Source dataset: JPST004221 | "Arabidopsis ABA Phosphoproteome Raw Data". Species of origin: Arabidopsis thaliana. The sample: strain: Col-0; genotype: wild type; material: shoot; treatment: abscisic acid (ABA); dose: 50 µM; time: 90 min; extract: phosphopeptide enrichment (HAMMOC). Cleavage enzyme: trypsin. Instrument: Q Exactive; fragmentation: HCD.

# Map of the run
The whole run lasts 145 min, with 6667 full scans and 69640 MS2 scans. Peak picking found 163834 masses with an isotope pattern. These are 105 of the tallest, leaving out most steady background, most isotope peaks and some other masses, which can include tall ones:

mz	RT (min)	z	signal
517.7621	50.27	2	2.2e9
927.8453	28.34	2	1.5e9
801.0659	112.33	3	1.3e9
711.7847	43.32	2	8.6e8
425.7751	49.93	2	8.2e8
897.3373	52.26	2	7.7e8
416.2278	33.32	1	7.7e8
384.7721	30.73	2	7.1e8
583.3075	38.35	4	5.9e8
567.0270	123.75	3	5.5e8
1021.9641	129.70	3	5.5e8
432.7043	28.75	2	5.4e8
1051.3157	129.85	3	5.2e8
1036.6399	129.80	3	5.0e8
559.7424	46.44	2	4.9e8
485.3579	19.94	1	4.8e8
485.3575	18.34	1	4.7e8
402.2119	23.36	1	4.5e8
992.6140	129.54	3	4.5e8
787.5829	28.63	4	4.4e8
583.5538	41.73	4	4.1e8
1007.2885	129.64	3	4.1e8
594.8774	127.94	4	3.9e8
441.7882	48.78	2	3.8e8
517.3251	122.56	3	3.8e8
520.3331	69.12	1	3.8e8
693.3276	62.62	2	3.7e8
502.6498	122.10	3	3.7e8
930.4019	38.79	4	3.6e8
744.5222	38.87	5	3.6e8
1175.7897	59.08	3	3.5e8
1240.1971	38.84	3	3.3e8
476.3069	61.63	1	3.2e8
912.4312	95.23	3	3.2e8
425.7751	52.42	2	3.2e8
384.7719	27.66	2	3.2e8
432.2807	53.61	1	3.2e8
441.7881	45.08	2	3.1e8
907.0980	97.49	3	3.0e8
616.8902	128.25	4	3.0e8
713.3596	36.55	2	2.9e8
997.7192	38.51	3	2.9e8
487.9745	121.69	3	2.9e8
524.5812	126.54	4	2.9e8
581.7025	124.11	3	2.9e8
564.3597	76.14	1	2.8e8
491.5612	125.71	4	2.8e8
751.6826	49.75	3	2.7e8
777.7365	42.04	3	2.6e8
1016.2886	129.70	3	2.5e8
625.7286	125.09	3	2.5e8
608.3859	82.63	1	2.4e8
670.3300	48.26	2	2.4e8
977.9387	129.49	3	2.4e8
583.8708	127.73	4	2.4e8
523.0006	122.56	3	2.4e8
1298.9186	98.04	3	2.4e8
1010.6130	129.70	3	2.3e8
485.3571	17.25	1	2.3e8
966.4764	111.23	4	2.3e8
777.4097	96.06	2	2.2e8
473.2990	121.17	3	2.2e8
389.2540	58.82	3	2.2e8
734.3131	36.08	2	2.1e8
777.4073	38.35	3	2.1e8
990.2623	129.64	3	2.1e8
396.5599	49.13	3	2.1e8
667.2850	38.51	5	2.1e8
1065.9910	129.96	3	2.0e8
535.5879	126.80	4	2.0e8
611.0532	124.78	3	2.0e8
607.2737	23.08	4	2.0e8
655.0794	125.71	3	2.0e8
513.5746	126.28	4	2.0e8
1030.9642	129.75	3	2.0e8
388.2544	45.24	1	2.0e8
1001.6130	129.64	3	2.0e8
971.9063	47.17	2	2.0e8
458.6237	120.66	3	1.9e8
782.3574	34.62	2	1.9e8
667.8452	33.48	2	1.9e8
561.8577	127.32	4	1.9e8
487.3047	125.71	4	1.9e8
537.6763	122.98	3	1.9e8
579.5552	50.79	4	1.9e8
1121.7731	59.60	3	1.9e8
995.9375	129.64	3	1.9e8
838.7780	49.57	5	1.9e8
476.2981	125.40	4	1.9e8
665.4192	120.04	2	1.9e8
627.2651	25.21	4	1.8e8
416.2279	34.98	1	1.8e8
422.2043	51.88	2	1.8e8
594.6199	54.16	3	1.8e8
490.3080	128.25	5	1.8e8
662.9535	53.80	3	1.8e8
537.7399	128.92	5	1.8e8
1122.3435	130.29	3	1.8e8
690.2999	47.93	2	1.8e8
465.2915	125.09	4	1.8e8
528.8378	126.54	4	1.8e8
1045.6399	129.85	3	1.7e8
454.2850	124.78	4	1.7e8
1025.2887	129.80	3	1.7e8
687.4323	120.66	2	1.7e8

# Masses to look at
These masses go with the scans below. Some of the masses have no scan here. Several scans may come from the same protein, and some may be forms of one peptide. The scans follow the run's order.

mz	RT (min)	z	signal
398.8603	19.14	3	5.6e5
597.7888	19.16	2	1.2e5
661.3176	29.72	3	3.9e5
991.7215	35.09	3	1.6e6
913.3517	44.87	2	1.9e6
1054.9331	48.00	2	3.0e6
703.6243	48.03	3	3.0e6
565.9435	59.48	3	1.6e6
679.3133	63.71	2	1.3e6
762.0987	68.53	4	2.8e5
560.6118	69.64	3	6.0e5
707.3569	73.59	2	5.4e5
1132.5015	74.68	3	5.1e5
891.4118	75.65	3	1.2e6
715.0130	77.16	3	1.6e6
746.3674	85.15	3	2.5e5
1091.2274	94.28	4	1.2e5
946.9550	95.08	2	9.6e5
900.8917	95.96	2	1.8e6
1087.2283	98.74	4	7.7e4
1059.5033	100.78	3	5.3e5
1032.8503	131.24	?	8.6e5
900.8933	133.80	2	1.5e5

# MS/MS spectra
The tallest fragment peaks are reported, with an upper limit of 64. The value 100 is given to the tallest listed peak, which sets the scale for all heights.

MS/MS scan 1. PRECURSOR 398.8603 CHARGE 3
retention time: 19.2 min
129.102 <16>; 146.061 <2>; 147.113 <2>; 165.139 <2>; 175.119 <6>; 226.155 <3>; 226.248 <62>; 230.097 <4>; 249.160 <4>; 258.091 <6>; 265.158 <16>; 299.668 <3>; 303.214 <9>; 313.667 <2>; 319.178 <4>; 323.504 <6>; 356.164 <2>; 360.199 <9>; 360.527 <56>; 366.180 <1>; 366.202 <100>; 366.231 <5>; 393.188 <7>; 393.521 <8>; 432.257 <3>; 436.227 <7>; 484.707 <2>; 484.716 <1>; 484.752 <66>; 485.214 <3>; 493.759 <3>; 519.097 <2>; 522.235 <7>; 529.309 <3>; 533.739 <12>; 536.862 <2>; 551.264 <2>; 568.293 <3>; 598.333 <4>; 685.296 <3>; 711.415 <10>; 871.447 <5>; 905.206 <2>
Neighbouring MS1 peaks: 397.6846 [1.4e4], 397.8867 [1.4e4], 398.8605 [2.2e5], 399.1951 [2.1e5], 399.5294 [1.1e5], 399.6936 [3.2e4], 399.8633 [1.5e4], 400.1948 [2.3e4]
Identified fragments: y1 +R 175.119 | y2 +K 303.214 | y3 +E 432.257 | y4 +P 529.309 | y4++ 265.158 | y7++ +C[Carbamidomethyl]LS[Phospho] 485.214 | y8++ +P 533.739 | y8+++ 356.164 | b2 +KP 226.155 | y5-H3PO4 598.333 | y5-H3PO4++ 299.668 | y6-H3PO4 711.415 | y7-H3PO4 871.447 | y7-H3PO4++ 436.227 | y8-H3PO4++ 484.752 | b5-H3PO4 568.293 | parent-H3PO4+++ 366.202 | parent-NH3+++ 393.188 | PC[Carbamidomethyl]-CO internal 230.097 | PC[Carbamidomethyl] internal 258.091 | parent-NH3+++ iso1 393.521
Assignment: KPC[Carbamidomethyl]LS[Phospho]PEKR [99%]

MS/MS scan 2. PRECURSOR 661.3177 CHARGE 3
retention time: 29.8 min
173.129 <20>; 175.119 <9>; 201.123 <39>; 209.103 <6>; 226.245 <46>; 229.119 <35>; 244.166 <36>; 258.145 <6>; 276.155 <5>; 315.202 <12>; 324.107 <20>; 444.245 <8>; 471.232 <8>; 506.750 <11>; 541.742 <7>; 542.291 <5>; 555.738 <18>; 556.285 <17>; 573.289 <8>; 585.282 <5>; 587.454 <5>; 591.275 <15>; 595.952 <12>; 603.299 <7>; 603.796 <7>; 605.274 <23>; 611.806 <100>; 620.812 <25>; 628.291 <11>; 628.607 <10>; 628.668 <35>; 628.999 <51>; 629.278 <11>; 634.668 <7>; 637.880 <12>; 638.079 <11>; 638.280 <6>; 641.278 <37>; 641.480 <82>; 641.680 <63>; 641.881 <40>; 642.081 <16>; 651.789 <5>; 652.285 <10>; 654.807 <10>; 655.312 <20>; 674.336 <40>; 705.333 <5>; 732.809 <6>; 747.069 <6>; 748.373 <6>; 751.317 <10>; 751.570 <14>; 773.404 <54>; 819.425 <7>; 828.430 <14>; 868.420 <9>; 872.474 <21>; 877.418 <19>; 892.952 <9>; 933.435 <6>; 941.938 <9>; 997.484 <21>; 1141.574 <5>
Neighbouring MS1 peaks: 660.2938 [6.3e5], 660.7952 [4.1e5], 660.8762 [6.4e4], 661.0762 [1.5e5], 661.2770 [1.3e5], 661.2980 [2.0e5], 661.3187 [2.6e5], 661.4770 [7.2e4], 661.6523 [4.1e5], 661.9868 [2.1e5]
Identified fragments: y2 +PK 244.166 | y3 +A 315.202 | y4 +E 444.245 | y5 +E 573.289 | y6 +T 674.336 | y7 +V 773.404 | y8 +V 872.474 | y13++ 748.373 | y15++ +EE 877.418 | y15+++ 585.282 | y16++ +E 941.938 | y16+++ 628.291 | b2 +VE 229.119 | b9++ 555.738 | b10++ +V 605.274 | b11++ +V 654.807 | b12++ +T 705.333 | y11-H3PO4 1141.574 | y15-H3PO4++ 828.430 | y16-H3PO4++ 892.952 | b8-H3PO4++ 471.232 | b9-H3PO4++ 506.750 | b10-H3PO4++ 556.285 | a2 201.123 | parent-H2O+++ 655.312
Assignment: VEEEKKS[Phospho]EAVVTEEAPK [99%]

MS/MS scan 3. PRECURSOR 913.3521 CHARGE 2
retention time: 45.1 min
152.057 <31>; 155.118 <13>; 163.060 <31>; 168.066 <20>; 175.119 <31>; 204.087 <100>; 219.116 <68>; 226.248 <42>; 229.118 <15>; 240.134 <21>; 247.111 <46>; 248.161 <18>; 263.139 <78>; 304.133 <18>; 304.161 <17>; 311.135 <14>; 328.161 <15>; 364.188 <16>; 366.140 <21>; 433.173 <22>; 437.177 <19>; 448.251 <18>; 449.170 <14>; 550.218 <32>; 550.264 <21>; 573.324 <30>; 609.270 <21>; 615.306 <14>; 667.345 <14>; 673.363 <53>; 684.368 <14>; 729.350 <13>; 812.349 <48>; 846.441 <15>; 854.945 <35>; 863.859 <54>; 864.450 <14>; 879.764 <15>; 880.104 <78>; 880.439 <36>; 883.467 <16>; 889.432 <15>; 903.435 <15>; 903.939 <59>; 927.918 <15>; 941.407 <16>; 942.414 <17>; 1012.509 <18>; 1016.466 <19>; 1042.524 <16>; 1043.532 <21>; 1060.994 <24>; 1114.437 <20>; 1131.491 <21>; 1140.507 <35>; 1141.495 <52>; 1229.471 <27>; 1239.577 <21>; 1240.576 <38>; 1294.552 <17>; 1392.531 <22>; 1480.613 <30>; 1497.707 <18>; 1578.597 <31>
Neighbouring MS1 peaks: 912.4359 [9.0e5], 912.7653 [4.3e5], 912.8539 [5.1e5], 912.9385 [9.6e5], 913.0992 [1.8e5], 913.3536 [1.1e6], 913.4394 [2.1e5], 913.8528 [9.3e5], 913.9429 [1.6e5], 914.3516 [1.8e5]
Identified fragments: y1 +R 175.119 | y2 +E 304.161 | y9 1114.437 | y10 +D 1229.471 | y11 +Y 1392.531 | y13 +GE 1578.597 | b2 +M[Oxidation]V 247.111 | b3 +G 304.133 | b4 +E 433.173 | y5-H3PO4 615.306 | y6-H3PO4 729.350 | y9-H3PO4 1016.466 | y10-H3PO4 1131.491 | y11-H3PO4 1294.552 | y13-H3PO4 1480.613 | b3-CH4SO 240.134 | a2 219.116 | parent-H3PO4++ 863.859
Assignment: M[Oxidation]VGEYDSAENS[Phospho]LEER with an M+1 precursor [98%]

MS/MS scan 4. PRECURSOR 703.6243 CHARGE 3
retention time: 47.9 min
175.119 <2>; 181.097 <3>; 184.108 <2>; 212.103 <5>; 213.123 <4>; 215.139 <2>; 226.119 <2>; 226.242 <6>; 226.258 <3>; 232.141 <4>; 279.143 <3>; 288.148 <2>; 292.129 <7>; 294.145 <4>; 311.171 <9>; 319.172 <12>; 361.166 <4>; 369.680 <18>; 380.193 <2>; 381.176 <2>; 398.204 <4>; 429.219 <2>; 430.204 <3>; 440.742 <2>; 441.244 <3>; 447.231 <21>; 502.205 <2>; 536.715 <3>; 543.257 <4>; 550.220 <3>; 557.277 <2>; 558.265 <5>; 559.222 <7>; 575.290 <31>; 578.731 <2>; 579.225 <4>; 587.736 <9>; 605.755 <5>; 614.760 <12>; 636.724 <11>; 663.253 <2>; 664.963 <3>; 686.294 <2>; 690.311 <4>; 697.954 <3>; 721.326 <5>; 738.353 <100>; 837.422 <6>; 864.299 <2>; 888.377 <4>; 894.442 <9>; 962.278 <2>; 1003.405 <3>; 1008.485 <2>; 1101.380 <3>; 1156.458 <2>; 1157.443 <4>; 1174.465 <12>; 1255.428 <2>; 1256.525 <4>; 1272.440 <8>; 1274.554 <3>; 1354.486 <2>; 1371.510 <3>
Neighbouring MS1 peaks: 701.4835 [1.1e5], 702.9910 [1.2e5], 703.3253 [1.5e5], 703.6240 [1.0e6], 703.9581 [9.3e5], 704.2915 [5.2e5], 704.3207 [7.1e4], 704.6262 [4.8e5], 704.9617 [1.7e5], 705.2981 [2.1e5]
Identified fragments: y1 +R 175.119 | y2 +G 232.141 | y3 +S 319.172 | y4 +Q 447.231 | y5 +Q 575.290 | y5++ 288.148 | y6 +Y 738.353 | y6++ 369.680 | y7 +V 837.422 | y8 +G 894.442 | y9 +N 1008.485 | b2 +NP 212.103 | b3 +V 311.171 | b4 +S 398.204 | b6 +YE 690.311 | b9 +S[Phospho]ED 1101.380 | b11 +NG 1272.440 | b12 +V 1371.510 | y4-H2O 429.219 | y4-NH3 430.204 | y5-H2O 557.277 | y5-NH3 558.265 | y5-H2O++ 279.143 | y6-NH3 721.326 | y6-NH3++ 361.166 | b3-NH3 294.145 | b4-H2O 380.193 | b4-NH3 381.176 | b5-H2O 543.257 | b8-H3PO4 888.377 | b9-H3PO4 1003.405 | b11-H3PO4 1174.465 | b12-NH3 1354.486 | a2 184.108 | parent-NH3+++ 697.954 | YQ internal 292.129
Assignment: NPVSYES[Phospho]EDNGVYQQSGR [99%]

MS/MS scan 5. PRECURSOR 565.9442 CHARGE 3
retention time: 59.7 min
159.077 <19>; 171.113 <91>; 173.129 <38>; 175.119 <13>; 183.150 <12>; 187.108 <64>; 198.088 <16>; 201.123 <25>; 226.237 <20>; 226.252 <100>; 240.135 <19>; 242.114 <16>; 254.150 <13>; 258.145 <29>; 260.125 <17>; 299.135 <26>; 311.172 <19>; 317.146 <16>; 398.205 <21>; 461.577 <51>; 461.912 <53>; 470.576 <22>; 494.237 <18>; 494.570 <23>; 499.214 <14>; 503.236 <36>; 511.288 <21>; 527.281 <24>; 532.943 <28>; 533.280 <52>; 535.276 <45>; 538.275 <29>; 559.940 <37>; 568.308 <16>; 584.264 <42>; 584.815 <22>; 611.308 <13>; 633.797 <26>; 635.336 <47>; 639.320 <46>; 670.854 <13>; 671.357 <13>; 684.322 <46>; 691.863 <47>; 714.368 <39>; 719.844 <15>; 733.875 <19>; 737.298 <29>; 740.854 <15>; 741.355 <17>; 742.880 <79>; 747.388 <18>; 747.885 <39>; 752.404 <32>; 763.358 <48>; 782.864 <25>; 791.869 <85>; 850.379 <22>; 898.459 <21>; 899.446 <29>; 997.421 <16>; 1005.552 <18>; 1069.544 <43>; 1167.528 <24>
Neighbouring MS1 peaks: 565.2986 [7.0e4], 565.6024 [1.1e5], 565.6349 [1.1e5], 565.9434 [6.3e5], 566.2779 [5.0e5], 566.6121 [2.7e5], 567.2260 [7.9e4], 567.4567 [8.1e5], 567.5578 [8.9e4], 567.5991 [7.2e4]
Identified fragments: y6 737.298 | y7 +I 850.379 | y8 +M[Oxidation] 997.421 | y8++ 499.214 | y10 +GL 1167.528 | y10++ 584.264 | y11++ +V 633.797 | y12++ +T 684.322 | y13++ +A 719.844 | y14++ +S 763.358 | y15++ +G 791.869 | b2 +LG 171.113 | b3 +S 258.145 | y5-H3PO4 538.275 | y6-H3PO4 639.320 | y7-H3PO4 752.404 | y8-H3PO4 899.446 | y10-H3PO4 1069.544 | y10-H3PO4++ 535.276 | y11-H3PO4++ 584.815 | y12-H3PO4++ 635.336 | y13-H3PO4++ 670.854 | y14-H3PO4++ 714.368 | y15-H3PO4++ 742.880 | y15-H2O++ 782.864 | b3-H2O 240.135 | b4-H2O 311.172 | b6-H2O 511.288 | b7-H2O 568.308 | parent-H3PO4+++ 533.280 | parent-H2O+++ 559.940 | SA internal 159.077 | TV-CO internal 173.129 | TV internal 201.123 | SAT-H2O internal 242.114 | SAT internal 260.125 | GSAT internal 317.146 | y13-H3PO4++ iso1 671.357
Assignment: LGSATVGLM[Oxidation]ITAS[Phospho]HNK [95%]

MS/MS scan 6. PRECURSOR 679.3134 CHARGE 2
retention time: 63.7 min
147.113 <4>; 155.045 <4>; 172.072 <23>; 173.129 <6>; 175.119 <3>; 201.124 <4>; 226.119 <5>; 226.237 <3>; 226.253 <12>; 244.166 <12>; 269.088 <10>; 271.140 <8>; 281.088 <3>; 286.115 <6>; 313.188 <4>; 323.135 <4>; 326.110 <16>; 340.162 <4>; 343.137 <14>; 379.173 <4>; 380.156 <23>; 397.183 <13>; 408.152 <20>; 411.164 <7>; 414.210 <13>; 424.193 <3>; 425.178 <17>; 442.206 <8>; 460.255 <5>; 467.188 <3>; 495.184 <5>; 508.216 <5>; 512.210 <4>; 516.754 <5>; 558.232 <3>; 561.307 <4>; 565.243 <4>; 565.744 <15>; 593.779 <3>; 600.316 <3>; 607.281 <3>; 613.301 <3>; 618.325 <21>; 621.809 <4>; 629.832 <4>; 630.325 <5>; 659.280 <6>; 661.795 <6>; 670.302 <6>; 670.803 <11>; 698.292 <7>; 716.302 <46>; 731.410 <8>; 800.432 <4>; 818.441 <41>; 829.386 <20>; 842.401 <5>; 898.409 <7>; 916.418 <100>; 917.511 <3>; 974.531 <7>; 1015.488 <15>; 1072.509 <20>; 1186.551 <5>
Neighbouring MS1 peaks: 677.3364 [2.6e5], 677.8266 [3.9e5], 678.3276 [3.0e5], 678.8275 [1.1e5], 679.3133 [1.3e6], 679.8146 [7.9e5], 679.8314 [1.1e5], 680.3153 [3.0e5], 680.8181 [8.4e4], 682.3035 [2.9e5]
Identified fragments: y1 +K 147.113 | y2 +P 244.166 | y3 +S[Phospho] 411.164 | y4 +F 558.232 | y5 +T 659.280 | y6 +G 716.302 | y7 +I 829.386 | y8 +S 916.418 | y9 +V 1015.488 | y10 +G 1072.509 | y11 +N 1186.551 | y11++ 593.779 | b2 +GN 172.072 | b3 +N 286.115 | b4 +G 343.137 | b5 +V 442.206 | y3-H3PO4 313.188 | y4-H3PO4 460.255 | y5-H3PO4 561.307 | y6-H3PO4 618.325 | y6-H2O 698.292 | y7-H3PO4 731.410 | y8-H3PO4 818.441 | y8-H2O 898.409 | y9-H3PO4 917.511 | y10-H3PO4 974.531 | b2-NH3 155.045 | b3-NH3 269.088 | b4-NH3 326.110 | b5-H2O 424.193 | b5-NH3 425.178 | b6-NH3 512.210 | a5 414.210 | parent-H3PO4++ 630.325 | parent-H2O++ 670.302 | parent-NH3++ 670.803 | SI-CO internal 173.129 | SI internal 201.124 | NGV internal 271.140
Assignment: GNNGVSIGTFS[Phospho]PK [99%]

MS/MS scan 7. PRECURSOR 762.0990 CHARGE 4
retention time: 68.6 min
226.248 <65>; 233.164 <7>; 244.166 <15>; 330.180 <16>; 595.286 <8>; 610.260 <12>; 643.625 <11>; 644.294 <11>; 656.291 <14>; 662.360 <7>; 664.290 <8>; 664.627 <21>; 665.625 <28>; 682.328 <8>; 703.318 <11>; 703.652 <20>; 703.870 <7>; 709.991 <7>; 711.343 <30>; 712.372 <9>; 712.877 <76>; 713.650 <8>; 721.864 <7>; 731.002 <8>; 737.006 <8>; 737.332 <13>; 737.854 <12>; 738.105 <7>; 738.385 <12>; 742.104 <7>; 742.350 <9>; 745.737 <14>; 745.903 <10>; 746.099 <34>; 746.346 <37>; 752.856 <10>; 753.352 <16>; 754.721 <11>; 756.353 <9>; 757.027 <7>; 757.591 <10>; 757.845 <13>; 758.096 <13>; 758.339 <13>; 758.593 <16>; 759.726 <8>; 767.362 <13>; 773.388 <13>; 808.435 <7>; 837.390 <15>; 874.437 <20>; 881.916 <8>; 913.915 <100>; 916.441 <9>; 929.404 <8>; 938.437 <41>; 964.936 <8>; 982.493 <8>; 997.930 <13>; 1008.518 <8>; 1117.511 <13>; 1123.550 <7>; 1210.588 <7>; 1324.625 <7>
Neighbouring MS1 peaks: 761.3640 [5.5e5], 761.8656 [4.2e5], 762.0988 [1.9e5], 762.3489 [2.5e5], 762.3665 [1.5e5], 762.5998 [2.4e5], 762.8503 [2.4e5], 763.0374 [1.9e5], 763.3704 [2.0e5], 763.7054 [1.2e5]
Identified fragments: y5 610.260 | y8 +GGI 837.390 | y9 +T 938.437 | y17++ 964.936 | y17+++ 643.625 | b6 682.328 | b10 1117.511 | b16++ 929.404 | b17++ +H 997.930 | b17+++ 665.625 | b18+++ +I 703.318 | b19+++ +T 737.006 | y8-CH4SO 773.388 | y9-CH4SO 874.437 | b14-H3PO4++ 767.362 | parent-CH4SO++++ 746.099 | parent-H2O++++ 757.591 | parent-NH3++++ 757.845 | b18+++ iso1 703.652 | parent-CH4SO++++ iso1 746.346 | parent-NH3++++ iso1 758.096 | parent-NH3++++ iso2 758.339 | parent-NH3++++ iso3 758.593
Assignment: GLM[Oxidation]HNISYGQPHS[Phospho]LPEHITGGISNSM[Oxidation]R [85%]

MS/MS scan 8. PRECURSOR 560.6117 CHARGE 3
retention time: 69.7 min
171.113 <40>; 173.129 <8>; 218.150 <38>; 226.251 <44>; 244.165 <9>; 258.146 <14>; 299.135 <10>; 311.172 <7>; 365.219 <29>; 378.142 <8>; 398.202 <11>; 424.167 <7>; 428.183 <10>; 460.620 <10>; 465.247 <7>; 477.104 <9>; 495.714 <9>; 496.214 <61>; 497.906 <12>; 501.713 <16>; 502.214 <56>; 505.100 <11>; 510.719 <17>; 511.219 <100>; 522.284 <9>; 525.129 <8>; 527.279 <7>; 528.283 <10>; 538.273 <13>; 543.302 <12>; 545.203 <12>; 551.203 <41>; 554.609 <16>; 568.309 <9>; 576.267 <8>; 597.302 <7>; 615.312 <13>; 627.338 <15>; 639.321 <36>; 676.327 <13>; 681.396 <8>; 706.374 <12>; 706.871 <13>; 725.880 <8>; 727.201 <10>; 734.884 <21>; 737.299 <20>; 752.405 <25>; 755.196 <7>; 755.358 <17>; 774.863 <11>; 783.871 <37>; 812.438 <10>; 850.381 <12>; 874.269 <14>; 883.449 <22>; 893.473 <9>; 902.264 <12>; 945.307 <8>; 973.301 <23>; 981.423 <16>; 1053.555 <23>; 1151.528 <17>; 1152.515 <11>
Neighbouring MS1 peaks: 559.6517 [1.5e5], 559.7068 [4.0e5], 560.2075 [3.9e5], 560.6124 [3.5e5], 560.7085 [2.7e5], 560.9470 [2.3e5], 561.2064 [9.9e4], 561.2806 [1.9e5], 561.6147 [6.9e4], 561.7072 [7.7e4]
Against scan 5, the neutral mass is about 16.00 Da lighter. Recurring here: that scan's b2, b3, y6 and y7. Moved by the same mass, divided by the ion's charge: scan 5's y8 to 981.423, y10 to 1151.528, y10++ to 576.267, y12++ to 676.327, y14++ to 755.358.
Identified fragments: y6 737.299 | y7 +I 850.381 | y8 +M 981.423 | y10 +GL 1151.528 | y10++ 576.267 | y12++ +TV 676.327 | y14++ +SA 755.358 | y15++ +G 783.871 | b2 +LG 171.113 | b3 +S 258.146 | y5-H3PO4 538.273 | y6-H3PO4 639.321 | y7-H3PO4 752.405 | y8-H3PO4 883.449 | y10-H3PO4 1053.555 | y10-H3PO4++ 527.279 | y12-H3PO4++ 627.338 | y14-H3PO4++ 706.374 | y15-H3PO4++ 734.884 | y15-H2O++ 774.863 | b4-H2O 311.172 | b7-H2O 568.309 | b8-H2O 681.396 | b9-H2O 812.438 | parent-H2O+++ 554.609 | y14-H3PO4++ iso1 706.871
Assignment: LGSATVGLMITAS[Phospho]HNK [98%]

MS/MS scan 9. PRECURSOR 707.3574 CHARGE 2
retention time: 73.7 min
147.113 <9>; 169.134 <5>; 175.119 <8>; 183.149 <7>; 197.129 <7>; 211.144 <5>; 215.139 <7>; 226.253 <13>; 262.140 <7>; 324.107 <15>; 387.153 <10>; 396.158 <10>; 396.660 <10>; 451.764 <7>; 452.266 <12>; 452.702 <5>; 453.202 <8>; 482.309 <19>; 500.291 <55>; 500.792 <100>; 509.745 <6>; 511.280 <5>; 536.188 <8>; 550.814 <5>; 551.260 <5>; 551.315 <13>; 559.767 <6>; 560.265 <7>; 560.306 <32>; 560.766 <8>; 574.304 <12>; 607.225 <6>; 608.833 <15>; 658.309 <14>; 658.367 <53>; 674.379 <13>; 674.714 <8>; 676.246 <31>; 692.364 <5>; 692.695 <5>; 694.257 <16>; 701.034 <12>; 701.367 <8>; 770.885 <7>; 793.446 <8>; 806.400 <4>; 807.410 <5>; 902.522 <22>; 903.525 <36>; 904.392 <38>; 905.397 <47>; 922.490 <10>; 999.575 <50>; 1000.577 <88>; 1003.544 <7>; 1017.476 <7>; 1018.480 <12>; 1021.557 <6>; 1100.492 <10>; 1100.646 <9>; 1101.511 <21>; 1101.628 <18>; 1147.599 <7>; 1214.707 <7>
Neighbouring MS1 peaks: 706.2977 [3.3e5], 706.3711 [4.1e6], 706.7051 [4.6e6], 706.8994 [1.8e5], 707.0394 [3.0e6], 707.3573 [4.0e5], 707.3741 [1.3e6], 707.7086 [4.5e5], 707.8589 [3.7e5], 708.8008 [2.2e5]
Identified fragments: y1 +K 147.113 | y2 +D 262.140 | y7 793.446 | y8 +E 922.490 | b2 +VP 197.129 | y10-H3PO4++ 560.306 | y11-H3PO4++ 608.833 | a2 169.134 | parent-H3PO4++ 658.367
Assignment: VPS[Phospho]KEFLSALDK [90%]

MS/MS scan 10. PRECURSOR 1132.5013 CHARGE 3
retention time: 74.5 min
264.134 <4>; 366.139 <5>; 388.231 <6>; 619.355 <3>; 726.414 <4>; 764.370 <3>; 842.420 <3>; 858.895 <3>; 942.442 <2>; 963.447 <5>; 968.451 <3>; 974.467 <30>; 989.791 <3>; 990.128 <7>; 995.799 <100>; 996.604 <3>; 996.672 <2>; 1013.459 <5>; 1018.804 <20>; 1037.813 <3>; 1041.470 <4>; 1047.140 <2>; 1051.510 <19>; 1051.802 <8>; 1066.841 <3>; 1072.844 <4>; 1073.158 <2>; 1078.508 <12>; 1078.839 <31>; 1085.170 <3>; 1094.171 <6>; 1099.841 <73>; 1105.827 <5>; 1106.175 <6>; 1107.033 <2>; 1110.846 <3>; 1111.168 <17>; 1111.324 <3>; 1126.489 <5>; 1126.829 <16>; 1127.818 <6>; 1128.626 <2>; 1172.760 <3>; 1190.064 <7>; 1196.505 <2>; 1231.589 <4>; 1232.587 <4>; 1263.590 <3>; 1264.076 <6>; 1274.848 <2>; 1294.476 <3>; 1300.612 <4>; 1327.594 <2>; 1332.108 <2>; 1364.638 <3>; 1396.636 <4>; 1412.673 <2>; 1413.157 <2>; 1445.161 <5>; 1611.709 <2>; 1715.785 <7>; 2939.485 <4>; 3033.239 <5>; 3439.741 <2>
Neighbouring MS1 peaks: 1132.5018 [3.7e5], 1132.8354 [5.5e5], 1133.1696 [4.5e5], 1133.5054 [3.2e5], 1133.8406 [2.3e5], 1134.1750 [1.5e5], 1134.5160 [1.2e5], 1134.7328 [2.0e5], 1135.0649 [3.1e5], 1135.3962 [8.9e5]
Identified fragments: y5 619.355 | y6++ +R 388.231 | y14++ 764.370 | y16++ +GV 842.420 | y18++ +YT 974.467 | y20++ +PG 1051.510 | y22++ +NY 1190.064 | y23++ +M[Oxidation] 1263.590 | y24++ +H 1332.108 | y27+++ +PPQ 995.799 | b10 1294.476 | y23-CH4SO++ 1231.589 | b10-H3PO4 1196.505 | parent-H3PO4+++ 1099.841 | parent-CH4SO+++ 1111.168 | parent-H2O+++ 1126.489 | parent-NH3+++ 1126.829
Assignment: WGS[Phospho]PPQHM[Oxidation]NYPGYTGVSSSSSSTERPFTVR [90%]

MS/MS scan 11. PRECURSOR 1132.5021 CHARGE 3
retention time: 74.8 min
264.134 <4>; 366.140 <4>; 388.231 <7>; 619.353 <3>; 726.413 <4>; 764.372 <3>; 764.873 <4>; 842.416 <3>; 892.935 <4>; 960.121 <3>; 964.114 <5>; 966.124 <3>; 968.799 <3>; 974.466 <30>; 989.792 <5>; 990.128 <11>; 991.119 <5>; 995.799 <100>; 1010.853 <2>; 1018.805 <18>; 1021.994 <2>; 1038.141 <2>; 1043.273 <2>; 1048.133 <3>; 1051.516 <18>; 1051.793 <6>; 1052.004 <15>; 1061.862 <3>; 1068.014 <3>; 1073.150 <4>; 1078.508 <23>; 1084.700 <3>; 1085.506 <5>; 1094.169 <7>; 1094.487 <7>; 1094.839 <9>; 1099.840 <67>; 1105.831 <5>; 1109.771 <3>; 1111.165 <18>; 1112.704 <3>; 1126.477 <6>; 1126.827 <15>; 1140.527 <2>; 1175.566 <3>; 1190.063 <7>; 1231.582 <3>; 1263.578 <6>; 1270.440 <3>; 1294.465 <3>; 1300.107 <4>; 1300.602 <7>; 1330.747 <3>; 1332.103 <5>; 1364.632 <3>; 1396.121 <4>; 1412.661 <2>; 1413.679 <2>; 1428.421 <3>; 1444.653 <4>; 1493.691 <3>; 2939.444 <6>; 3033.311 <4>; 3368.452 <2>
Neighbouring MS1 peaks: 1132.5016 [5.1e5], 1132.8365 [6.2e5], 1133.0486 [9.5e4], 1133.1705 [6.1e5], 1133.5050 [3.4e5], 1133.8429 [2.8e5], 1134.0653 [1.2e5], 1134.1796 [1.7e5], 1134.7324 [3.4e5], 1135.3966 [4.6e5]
Same precursor as scan 10 and at about the same time. Shared peaks include that scan's y14++, y16++, y18++, y20++, y22++, y23++, y24++ and y27+++.
Identified fragments: y5 619.353 | y6++ +R 388.231 | y14++ 764.372 | y16++ +GV 842.416 | y17++ +T 892.935 | y18++ +Y 974.466 | y20++ +PG 1051.516 | y22++ +NY 1190.063 | y23++ +M[Oxidation] 1263.578 | y24++ +H 1332.103 | y25++ +Q 1396.121 | y26++ +P 1444.653 | y27+++ +P 995.799 | b10 1294.465 | y23-CH4SO++ 1231.582 | y24-CH4SO++ 1300.107 | y26-CH4SO++ 1412.661 | parent-H3PO4+++ 1099.840 | parent-CH4SO+++ 1111.165 | parent-H2O+++ 1126.477 | parent-NH3+++ 1126.827 | y14++ iso1 764.873 | y24-CH4SO++ iso1 1300.602
Assignment: WGS[Phospho]PPQHM[Oxidation]NYPGYTGVSSSSSSTERPFTVR [90%]

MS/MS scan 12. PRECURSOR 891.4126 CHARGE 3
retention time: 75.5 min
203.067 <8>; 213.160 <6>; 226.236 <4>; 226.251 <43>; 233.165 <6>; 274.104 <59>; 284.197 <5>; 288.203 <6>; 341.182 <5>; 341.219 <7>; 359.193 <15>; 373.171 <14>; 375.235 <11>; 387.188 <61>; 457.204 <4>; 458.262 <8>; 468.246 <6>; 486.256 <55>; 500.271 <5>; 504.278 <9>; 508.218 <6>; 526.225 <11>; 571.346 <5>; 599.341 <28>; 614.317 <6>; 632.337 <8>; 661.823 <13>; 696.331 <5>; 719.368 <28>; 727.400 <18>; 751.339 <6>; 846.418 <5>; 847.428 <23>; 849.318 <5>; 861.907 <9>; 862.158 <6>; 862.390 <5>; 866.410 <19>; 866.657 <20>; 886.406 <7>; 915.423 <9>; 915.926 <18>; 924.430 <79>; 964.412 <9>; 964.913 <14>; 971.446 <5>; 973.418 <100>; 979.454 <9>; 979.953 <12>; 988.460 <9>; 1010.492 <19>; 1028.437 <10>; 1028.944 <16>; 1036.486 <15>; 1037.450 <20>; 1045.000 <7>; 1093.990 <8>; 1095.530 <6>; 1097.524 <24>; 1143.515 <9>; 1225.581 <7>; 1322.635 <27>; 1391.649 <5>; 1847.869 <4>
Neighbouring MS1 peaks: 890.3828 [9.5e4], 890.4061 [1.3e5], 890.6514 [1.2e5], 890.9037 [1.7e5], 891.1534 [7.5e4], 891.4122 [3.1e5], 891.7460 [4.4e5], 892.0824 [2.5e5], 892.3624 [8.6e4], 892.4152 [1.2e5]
Identified fragments: y2 +LR 288.203 | y3 +S 375.235 | y4 +E 504.278 | y5 +Q 632.337 | y6 +S 719.368 | y7 +Q 847.428 | y8 +Y 1010.492 | y9 +S 1097.524 | y10 +Q 1225.581 | y11 +P 1322.635 | y11++ 661.823 | y17++ 973.418 | y18++ +Q 1037.450 | y19++ +I 1093.990 | y20++ +V 1143.515 | b2 +SD 203.067 | b3 +A 274.104 | b4 +I 387.188 | b5 +V 486.256 | b6 +I 599.341 | b7 +Q 727.400 | y12-H3PO4 1391.649 | y12-H3PO4++ 696.331 | y17-H3PO4 1847.869 | y17-H3PO4++ 924.430 | y17-H2O++ 964.412 | y17-NH3++ 964.913 | y18-H3PO4++ 988.460 | y18-H2O++ 1028.437 | y18-NH3++ 1028.944 | y19-H3PO4++ 1045.000 | b5-H2O 468.246 | a4 359.193 | a5 458.262 | a6 571.346 | IV internal 213.160 | AIV internal 284.197 | VIQ internal 341.219 | PSGSQ internal 457.204
Assignment: SDAIVIQPSGSQS[Phospho]PQSYQSQESLR [95%]

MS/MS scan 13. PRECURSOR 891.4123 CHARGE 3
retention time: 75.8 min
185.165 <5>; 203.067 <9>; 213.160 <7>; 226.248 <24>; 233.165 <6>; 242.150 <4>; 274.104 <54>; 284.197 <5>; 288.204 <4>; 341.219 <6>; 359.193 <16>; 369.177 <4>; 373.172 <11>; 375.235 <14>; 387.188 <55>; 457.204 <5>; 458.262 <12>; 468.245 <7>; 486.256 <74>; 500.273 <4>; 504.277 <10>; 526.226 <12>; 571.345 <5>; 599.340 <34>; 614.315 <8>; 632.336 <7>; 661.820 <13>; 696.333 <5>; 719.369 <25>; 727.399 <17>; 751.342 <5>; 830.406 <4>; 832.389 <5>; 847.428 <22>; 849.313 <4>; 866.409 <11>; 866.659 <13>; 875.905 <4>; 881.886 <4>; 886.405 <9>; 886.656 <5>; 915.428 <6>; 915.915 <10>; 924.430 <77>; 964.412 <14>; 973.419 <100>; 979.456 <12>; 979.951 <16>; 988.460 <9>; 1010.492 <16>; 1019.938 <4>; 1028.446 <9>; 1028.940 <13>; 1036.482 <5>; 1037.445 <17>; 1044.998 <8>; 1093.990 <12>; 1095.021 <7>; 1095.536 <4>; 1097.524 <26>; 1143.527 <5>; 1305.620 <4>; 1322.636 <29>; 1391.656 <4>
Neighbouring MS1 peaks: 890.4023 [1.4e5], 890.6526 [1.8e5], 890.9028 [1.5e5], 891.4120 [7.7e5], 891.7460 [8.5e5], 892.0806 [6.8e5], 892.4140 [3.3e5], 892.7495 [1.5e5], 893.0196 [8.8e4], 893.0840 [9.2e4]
The same precursor as scan 12 and at about the same time. Shared peaks include that scan's y8, y9, y11, y11++, y17++, y18++, y19++ and y20++.
Identified fragments: y2 +LR 288.204 | y3 +S 375.235 | y4 +E 504.277 | y5 +Q 632.336 | y6 +S 719.369 | y7 +Q 847.428 | y8 +Y 1010.492 | y9 +S 1097.524 | y11 +PQ 1322.636 | y11++ 661.820 | y17++ 973.419 | y18++ +Q 1037.445 | y19++ +I 1093.990 | y20++ +V 1143.527 | b2 +SD 203.067 | b3 +A 274.104 | b4 +I 387.188 | b5 +V 486.256 | b6 +I 599.340 | b7 +Q 727.399 | y7-NH3 830.406 | y11-NH3 1305.620 | y12-H3PO4 1391.656 | y12-H3PO4++ 696.333 | y15-H3PO4++ 832.389 | y16-H3PO4++ 875.905 | y17-H3PO4++ 924.430 | y17-H2O++ 964.412 | y18-H3PO4++ 988.460 | y18-H2O++ 1028.446 | y18-NH3++ 1028.940 | y19-H3PO4++ 1044.998 | b4-H2O 369.177 | b5-H2O 468.245 | a4 359.193 | a5 458.262 | a6 571.345 | IV-CO internal 185.165 | IV internal 213.160 | IQ internal 242.150 | AIV internal 284.197 | VIQ internal 341.219 | PSGSQ internal 457.204
Assignment: SDAIVIQPSGSQS[Phospho]PQSYQSQESLR [95%]

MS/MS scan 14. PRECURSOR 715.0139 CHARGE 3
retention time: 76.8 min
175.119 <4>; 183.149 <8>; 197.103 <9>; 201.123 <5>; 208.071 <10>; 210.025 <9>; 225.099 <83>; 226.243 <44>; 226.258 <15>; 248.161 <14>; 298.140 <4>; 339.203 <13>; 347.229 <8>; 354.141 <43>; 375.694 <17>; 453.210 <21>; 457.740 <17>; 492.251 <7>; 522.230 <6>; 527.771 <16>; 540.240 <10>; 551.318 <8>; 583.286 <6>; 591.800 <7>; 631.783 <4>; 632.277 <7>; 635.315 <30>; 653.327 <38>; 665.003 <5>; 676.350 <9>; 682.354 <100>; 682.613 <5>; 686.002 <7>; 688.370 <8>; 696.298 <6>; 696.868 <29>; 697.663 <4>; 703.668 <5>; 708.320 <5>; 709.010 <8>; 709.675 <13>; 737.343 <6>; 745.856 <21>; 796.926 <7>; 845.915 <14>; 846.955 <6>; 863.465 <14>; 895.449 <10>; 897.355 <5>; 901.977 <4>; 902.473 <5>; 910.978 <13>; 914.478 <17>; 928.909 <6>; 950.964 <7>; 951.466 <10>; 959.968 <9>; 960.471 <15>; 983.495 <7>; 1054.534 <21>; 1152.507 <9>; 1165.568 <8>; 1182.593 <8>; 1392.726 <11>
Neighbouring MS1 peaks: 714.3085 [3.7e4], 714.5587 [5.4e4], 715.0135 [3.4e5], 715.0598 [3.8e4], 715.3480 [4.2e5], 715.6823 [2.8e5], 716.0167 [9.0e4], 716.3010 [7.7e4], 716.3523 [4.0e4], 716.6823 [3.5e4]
Identified fragments: y2 +TK 248.161 | y3 +V 347.229 | y5 +GF 551.318 | y6 +H 688.370 | y8 +PE 914.478 | y8++ 457.740 | y10 +AS[Phospho] 1152.507 | y13++ +PIQ 745.856 | y15++ +SL 845.915 | y16++ +V 895.449 | y17++ +E 959.968 | y18+++ +H 686.002 | b2 +SH 225.099 | b3 +E 354.141 | b4 +V 453.210 | b5 +S 540.240 | b6 +L 653.327 | b7++ +P 375.694 | b8 +I 863.465 | y9-H3PO4 983.495 | y9-H3PO4++ 492.251 | y10-H3PO4 1054.534 | y10-H3PO4++ 527.771 | y11-H3PO4 1182.593 | y11-H3PO4++ 591.800 | y11-H2O++ 631.783 | y11-NH3++ 632.277 | y13-H3PO4 1392.726 | y13-H3PO4++ 696.868 | y13-NH3++ 737.343 | y15-H3PO4++ 796.926 | y17-H3PO4++ 910.978 | y17-H2O++ 950.964 | y17-NH3++ 951.466 | b5-H2O 522.230 | b6-H2O 635.315 | a2 197.103 | parent-H3PO4+++ 682.354 | parent-H2O+++ 709.010 | SL internal 201.123 | PIQ internal 339.203 | y17++ iso1 960.471
Assignment: SHEVSLPIQAS[Phospho]PEHGFVTK [99%]

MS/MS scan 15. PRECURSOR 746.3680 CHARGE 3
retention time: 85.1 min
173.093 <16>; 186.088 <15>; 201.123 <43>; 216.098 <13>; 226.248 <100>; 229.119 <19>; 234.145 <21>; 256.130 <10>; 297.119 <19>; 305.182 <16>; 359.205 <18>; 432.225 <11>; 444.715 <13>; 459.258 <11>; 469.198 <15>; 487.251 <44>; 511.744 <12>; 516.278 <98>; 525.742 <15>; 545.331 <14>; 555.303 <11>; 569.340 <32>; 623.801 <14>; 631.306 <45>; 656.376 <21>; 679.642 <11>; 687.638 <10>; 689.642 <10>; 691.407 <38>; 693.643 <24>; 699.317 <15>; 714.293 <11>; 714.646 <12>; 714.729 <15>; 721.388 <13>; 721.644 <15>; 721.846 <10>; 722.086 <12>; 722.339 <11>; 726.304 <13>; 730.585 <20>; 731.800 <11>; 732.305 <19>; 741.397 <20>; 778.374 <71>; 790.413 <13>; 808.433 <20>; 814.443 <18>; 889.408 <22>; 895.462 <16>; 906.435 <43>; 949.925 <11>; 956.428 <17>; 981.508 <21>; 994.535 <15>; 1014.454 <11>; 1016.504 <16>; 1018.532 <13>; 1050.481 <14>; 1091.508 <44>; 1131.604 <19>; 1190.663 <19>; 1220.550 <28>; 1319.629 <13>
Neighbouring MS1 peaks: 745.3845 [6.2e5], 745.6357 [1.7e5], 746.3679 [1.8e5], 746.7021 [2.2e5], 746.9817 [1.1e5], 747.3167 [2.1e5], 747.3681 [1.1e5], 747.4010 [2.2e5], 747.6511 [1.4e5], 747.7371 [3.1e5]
Identified fragments: y2 +SK 234.145 | y3 +A 305.182 | y5 +PN 516.278 | y6 +D 631.306 | y7 +F 778.374 | y8 +Q 906.435 | y10 +GQ 1091.508 | y11 +E 1220.550 | y12 +V 1319.629 | b2 +AT 173.093 | b5 +TNV 487.251 | b7 +W[Trp->Kynurenin]L 790.413 | y8-NH3 889.408 | y8-H2O++ 444.715 | b3-H2O 256.130 | a5 459.258 | W[Trp->Kynurenin]LQ internal 432.225
Assignment: ATTNVW[Trp->Kynurenin]LQVEGQQFDPNASK [85%]

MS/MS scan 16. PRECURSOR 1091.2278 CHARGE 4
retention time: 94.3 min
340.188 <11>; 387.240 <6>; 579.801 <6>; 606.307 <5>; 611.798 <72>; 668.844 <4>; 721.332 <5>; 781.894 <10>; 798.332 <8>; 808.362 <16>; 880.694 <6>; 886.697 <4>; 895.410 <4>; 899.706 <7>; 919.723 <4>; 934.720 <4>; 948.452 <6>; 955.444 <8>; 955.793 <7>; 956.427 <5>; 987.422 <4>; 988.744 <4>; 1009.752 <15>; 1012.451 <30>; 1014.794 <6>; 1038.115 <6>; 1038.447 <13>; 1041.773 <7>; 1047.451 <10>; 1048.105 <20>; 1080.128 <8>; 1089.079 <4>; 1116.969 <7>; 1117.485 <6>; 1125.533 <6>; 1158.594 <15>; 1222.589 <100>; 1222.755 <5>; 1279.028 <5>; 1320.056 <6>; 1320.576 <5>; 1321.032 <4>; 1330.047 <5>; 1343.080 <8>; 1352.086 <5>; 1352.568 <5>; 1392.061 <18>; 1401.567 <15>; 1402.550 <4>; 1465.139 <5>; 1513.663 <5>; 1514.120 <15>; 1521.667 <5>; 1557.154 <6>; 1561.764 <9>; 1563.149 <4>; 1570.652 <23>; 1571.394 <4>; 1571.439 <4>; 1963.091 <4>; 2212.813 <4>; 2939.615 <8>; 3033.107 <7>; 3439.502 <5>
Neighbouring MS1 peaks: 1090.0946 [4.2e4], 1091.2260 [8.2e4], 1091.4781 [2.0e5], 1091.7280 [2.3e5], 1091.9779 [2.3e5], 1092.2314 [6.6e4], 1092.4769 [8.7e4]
Identified fragments: y5 606.307 | y6 +D 721.332 | y7 +S 808.362 | y8 +F 955.444 | y9 +G 1012.451 | y10 +L 1125.533 | y11 +P 1222.589 | y11++ 611.798 | y14 +PEI 1561.764 | b19++ 1116.969 | b20+++ +C[Carbamidomethyl] 798.332 | b26++ 1514.120 | b26+++ 1009.752 | b27++ +I 1570.652 | b27+++ 1047.451 | b29+++ +PL 1117.485 | y9-CH4SO 948.452 | y11-CH4SO 1158.594 | y11-CH4SO++ 579.801 | y17-NH3++ 895.410 | b22-H2O++ 1320.056 | b24-H3PO4++ 1352.086 | b24-H2O++ 1392.061 | b26-H3PO4++ 1465.139 | b27-H3PO4++ 1521.667 | PEI internal 340.188
Assignment: YQHHVGS[Phospho]APSSIHFNTQM[Oxidation]NC[Carbamidomethyl]YTGSPEIPLGFSDM[Oxidation]GINR [35%]; else YQHHVGSAPS[Phospho]SIHFNTQM[Oxidation]NC[Carbamidomethyl]YTGSPEIPLGFSDM[Oxidation]GINR [15%]; else YQHHVGSAPSS[Phospho]IHFNTQM[Oxidation]NC[Carbamidomethyl]YTGSPEIPLGFSDM[Oxidation]GINR [15%]; else YQHHVGSAPSSIHFNTQM[Oxidation]NC[Carbamidomethyl]YTGS[Phospho]PEIPLGFSDM[Oxidation]GINR [10%]

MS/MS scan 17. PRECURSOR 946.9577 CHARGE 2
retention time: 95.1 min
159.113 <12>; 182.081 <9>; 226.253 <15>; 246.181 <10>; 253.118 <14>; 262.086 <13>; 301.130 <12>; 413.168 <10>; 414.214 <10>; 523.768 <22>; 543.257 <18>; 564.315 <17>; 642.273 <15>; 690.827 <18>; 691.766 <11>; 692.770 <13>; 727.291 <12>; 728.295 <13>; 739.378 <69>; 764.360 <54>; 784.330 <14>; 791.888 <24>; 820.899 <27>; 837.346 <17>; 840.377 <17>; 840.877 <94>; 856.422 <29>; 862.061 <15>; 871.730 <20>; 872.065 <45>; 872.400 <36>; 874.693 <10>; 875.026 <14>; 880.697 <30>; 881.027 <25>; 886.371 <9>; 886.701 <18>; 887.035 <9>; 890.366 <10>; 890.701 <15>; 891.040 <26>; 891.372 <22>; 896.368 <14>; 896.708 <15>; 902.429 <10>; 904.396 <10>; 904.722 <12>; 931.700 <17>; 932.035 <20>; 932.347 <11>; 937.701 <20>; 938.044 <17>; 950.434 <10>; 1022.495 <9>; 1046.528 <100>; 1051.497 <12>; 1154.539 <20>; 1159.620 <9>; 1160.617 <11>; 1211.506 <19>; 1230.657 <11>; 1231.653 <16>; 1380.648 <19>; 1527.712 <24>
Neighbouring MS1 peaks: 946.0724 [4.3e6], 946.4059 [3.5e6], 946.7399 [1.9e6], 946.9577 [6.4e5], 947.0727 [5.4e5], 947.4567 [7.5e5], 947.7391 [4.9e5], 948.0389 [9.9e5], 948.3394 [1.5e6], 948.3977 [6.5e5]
Identified fragments: y6 727.291 | y7 +Y 890.366 | y12 1380.648 | y12++ 690.827 | b2 +WN 301.130 | b3 +L 414.214 | y10-H2O 1154.539
Assignment: WNLVAHPKGYGES[Phospho]INK [75%]; else WNLVAHPKGY[Phospho]GESINK [15%]

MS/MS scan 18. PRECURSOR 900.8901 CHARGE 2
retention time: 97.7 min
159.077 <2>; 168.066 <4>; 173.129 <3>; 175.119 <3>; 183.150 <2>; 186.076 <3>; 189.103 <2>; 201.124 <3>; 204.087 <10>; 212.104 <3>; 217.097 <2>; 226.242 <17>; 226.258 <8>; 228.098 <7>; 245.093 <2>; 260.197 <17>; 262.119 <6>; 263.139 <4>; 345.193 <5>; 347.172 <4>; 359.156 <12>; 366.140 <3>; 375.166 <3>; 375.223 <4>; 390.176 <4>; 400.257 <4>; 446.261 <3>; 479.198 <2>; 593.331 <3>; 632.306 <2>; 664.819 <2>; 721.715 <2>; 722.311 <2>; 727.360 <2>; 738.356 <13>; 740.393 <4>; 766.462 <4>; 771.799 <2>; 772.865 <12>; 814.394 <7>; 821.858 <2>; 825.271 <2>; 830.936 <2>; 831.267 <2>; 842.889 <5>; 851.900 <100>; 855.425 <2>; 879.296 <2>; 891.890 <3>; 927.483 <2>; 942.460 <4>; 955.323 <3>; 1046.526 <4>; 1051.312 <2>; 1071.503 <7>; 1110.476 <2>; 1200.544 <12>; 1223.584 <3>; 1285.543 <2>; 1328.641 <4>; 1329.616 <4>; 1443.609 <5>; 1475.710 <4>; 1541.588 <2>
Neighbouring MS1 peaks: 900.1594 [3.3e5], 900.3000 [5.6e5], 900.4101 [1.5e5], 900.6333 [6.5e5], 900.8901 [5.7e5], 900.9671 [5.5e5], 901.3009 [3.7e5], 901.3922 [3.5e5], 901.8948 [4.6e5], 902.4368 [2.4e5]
Identified fragments: y2 +LK 260.197 | y3 +D 375.223 | y4 +A 446.261 | y5 +F 593.331 | y6 +F 740.393 | y7 +D 855.425 | y8 +S 942.460 | y9 +E 1071.503 | y10 +E 1200.544 | y11 +K 1328.641 | y11++ 664.819 | y12 +F 1475.710 | y12++ 738.356 | y13++ +S[Phospho] 821.858 | b2 +SA 159.077 | b13 1541.588 | y13-H3PO4++ 772.865 | b3-H3PO4 228.098 | b4-H3PO4 375.166 | b6-H3PO4 632.306 | b10-H3PO4 1110.476 | b13-H3PO4 1443.609 | b13-H3PO4++ 722.311 | parent-H3PO4++ 851.900 | parent-H2O++ 891.890
Assignment: SAS[Phospho]FKEESDFFADLK [99%]

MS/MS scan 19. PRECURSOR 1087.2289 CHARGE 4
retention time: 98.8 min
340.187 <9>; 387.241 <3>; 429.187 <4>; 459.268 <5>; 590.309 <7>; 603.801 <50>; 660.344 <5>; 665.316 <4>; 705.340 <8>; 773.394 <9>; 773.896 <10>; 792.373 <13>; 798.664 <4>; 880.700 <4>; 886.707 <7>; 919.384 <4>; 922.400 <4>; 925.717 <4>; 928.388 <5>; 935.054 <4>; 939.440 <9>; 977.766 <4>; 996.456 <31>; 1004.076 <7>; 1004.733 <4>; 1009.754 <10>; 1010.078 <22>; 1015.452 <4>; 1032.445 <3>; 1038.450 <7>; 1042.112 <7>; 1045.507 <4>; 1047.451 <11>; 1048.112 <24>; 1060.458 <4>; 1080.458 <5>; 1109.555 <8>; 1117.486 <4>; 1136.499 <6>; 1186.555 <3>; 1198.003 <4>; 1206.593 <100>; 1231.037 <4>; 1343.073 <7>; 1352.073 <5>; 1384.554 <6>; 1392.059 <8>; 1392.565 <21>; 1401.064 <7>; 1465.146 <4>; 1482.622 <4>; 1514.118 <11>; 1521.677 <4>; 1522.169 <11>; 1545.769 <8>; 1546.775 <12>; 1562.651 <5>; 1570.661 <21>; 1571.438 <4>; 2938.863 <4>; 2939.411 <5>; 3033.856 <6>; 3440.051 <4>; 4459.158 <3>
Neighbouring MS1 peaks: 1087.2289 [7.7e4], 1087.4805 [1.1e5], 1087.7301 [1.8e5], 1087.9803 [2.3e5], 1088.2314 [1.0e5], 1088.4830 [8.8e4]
Identified fragments: y4 459.268 | y5 +M 590.309 | y6 +D 705.340 | y7 +S 792.373 | y8 +F 939.440 | y9 +G 996.456 | y10 +L 1109.555 | y11 +P 1206.593 | y11++ 603.801 | y12++ +I 660.344 | y14 +PE 1545.769 | y14++ 773.394 | b3 +YQH 429.187 | b5 +HV 665.316 | b16++ 922.400 | b24++ 1401.064 | b26++ +PE 1514.118 | b26+++ 1009.754 | b27++ +I 1570.661 | b27+++ 1047.451 | b29+++ +PL 1117.486 | b30+++ +G 1136.499 | b24-H3PO4++ 1352.073 | b24-H2O++ 1392.059 | b24-NH3++ 1392.565 | b26-H3PO4++ 1465.146 | b27-H3PO4++ 1521.677 | PEI internal 340.187 | y14++ iso1 773.896 | b27-H3PO4++ iso1 1522.169 | y14 iso1 1546.775
Assignment: YQHHVGS[Phospho]APSSIHFNTQM[Oxidation]NC[Carbamidomethyl]YTGSPEIPLGFSDMGINR [35%]; else YQHHVGSAPS[Phospho]SIHFNTQM[Oxidation]NC[Carbamidomethyl]YTGSPEIPLGFSDMGINR [20%]; else YQHHVGSAPSS[Phospho]IHFNTQM[Oxidation]NC[Carbamidomethyl]YTGSPEIPLGFSDMGINR [15%]; else YQHHVGSAPSSIHFNT[Phospho]QM[Oxidation]NC[Carbamidomethyl]YTGSPEIPLGFSDMGINR [10%]

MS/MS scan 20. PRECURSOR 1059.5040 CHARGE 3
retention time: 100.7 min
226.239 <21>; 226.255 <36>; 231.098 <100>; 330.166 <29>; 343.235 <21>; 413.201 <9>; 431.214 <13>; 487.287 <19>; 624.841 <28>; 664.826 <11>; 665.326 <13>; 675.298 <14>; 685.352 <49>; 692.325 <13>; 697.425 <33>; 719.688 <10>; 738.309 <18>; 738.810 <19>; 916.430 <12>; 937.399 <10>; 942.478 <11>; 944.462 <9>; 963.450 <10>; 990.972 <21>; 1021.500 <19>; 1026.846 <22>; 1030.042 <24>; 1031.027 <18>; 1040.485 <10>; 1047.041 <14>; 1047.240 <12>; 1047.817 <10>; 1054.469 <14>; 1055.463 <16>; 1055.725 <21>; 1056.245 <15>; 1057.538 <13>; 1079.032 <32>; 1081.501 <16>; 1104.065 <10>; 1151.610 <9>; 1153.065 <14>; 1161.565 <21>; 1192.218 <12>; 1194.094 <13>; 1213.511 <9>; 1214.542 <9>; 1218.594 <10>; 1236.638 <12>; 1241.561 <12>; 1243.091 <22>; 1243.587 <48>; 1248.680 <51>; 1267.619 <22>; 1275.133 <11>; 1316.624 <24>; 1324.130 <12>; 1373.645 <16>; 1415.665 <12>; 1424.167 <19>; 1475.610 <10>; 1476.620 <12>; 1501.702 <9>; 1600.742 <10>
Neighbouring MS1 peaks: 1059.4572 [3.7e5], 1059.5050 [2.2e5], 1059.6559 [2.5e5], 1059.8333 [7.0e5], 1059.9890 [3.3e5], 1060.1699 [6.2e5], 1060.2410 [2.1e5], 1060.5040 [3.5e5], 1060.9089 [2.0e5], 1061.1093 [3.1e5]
Identified fragments: y3 +PVK 343.235 | y5 +GS 487.287 | y7 +PI 697.425 | y12 1248.680 | y12++ 624.841 | y13 +S[Phospho] 1415.665 | y15 +AN 1600.742 | y19++ 990.972 | y22++ +NQV 1161.565 | y23++ +Y 1243.091 | y24++ +F 1316.624 | y25++ +N 1373.645 | y26++ +T 1424.167 | b2 +TE 231.098 | b3 +V 330.166 | b4 +T 431.214 | b6 +NF 692.325 | y23-H3PO4++ 1194.094 | b4-H2O 413.201 | b6-NH3 675.298 | parent-H3PO4+++ 1026.846 | y23++ iso1 1243.587
Assignment: TEVTNFYNQVGSHVANS[Phospho]PPGNWPIGSPVK [95%]

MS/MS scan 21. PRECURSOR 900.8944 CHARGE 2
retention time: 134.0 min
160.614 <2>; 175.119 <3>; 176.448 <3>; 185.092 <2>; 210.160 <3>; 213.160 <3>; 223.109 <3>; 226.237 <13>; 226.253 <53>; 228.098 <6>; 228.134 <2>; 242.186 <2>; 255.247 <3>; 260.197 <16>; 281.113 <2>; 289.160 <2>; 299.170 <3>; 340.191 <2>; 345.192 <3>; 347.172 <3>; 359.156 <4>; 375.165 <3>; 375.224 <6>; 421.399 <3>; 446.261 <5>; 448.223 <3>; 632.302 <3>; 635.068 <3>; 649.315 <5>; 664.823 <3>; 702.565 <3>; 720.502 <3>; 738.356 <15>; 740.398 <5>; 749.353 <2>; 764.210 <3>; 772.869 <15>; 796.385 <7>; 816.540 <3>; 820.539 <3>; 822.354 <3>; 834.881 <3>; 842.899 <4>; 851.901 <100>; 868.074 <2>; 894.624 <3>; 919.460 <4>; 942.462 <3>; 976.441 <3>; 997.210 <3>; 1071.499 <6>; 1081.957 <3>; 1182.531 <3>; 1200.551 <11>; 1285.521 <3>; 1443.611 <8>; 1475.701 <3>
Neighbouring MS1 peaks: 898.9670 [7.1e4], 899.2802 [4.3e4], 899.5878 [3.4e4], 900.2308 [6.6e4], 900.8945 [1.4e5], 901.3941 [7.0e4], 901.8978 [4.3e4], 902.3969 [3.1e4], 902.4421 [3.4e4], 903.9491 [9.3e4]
The same precursor as scan 18, but 36 min later. The peaks in common include scan 18's y4, y6, y8, y9, y10, y11++, y12 and y12++.
Identified fragments: y2 +LK 260.197 | y3 +D 375.224 | y4 +A 446.261 | y6 +FF 740.398 | y8 +SD 942.462 | y9 +E 1071.499 | y10 +E 1200.551 | y11++ +K 664.823 | y12 +F 1475.701 | y12++ 738.356 | y2-H2O 242.186 | y10-H2O 1182.531 | y13-H3PO4++ 772.869 | b3-H3PO4 228.098 | b4-H3PO4 375.165 | b6-H3PO4 632.302 | b13-H3PO4 1443.611 | parent-H3PO4++ 851.901
Assignment: SAS[Phospho]FKEESDFFADLK [90%]; else S[Phospho]ASFKEESDFFADLK [5%]

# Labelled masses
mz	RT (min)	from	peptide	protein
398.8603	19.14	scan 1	KPC[Carbamidomethyl]LS[Phospho]PEKR	hypothetical protein (A0A7G2EW72)
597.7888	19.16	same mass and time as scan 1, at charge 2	KPC[Carbamidomethyl]LS[Phospho]PEKR	hypothetical protein (A0A7G2EW72)
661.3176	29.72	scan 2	VEEEKKS[Phospho]EAVVTEEAPK	PATL4
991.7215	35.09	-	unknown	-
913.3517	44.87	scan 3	M[Oxidation]VGEYDSAENS[Phospho]LEER with an M+1 precursor	hypothetical protein (A0A7G2EW72)
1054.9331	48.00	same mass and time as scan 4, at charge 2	NPVSYES[Phospho]EDNGVYQQSGR	hypothetical protein (A0A7G2EW72)
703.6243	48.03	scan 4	NPVSYES[Phospho]EDNGVYQQSGR	hypothetical protein (A0A7G2EW72)
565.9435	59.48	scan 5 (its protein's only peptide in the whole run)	LGSATVGLM[Oxidation]ITAS[Phospho]HNK	DRT101 (rests on one peptide)
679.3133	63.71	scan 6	GNNGVSIGTFS[Phospho]PK	hypothetical protein (A0A7G2EW72)
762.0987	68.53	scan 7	GLM[Oxidation]HNISYGQPHS[Phospho]LPEHITGGISNSM[Oxidation]R	ML2
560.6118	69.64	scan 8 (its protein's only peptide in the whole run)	LGSATVGLMITAS[Phospho]HNK	DRT101 (rests on one peptide)
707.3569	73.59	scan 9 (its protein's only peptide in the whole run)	VPS[Phospho]KEFLSALDK	At1g79820 (rests on one peptide)
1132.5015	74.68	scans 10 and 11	WGS[Phospho]PPQHM[Oxidation]NYPGYTGVSSSSSSTERPFTVR	ML2
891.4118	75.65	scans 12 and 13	SDAIVIQPSGSQS[Phospho]PQSYQSQESLR	PRP39-2
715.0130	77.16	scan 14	SHEVSLPIQAS[Phospho]PEHGFVTK	PRP39-2
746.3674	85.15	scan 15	ATTNVW[Trp->Kynurenin]LQVEGQQFDPNASK	GSTF8
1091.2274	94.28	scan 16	YQHHVGS[Phospho]APSSIHFNTQM[Oxidation]NC[Carbamidomethyl]YTGSPEIPLGFSDM[Oxidation]GINR (only a guess)	ML2, if the peptide is right
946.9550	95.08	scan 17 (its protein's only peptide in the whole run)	WNLVAHPKGYGES[Phospho]INK (site uncertain)	MATH domain-containing protein (A0A5S9WHC0) (rests on one peptide)
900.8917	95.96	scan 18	SAS[Phospho]FKEESDFFADLK	PATL4
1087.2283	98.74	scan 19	YQHHVGS[Phospho]APSSIHFNTQM[Oxidation]NC[Carbamidomethyl]YTGSPEIPLGFSDMGINR (only a guess)	ML2, if the peptide is right
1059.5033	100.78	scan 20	TEVTNFYNQVGSHVANS[Phospho]PPGNWPIGSPVK	ML2
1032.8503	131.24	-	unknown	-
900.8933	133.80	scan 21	SAS[Phospho]FKEESDFFADLK (site uncertain)	PATL4

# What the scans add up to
- Scans 1, 3, 4 and 6: 4 peptides of hypothetical protein (AT9943_LOCUS13066, A0A7G2EW72). These scans cover residues 340-348, 1757-1774, 1785-1799 and 2242-2254 of its 2445 residues.
- Scans 2, 18 and 21: 2 peptides of Patellin-4 (PATL4, Q94C59). These scans cover residues 51-65 and 125-141 of its 540 residues.
- Scans 7, 10, 11 and 20: 3 peptides of Protein MEI2-like 2 (ML2, Q9SJG8). These scans cover residues 374-402, 464-490 and 509-538 of its 843 residues. Scans 16 and 19 may belong here too.
- Scans 12, 13 and 14: 2 peptides of Pre-mRNA-processing factor 39-2 (PRP39-2, F4KHG8). These scans cover residues 675-693 and 707-730 of its 1036 residues.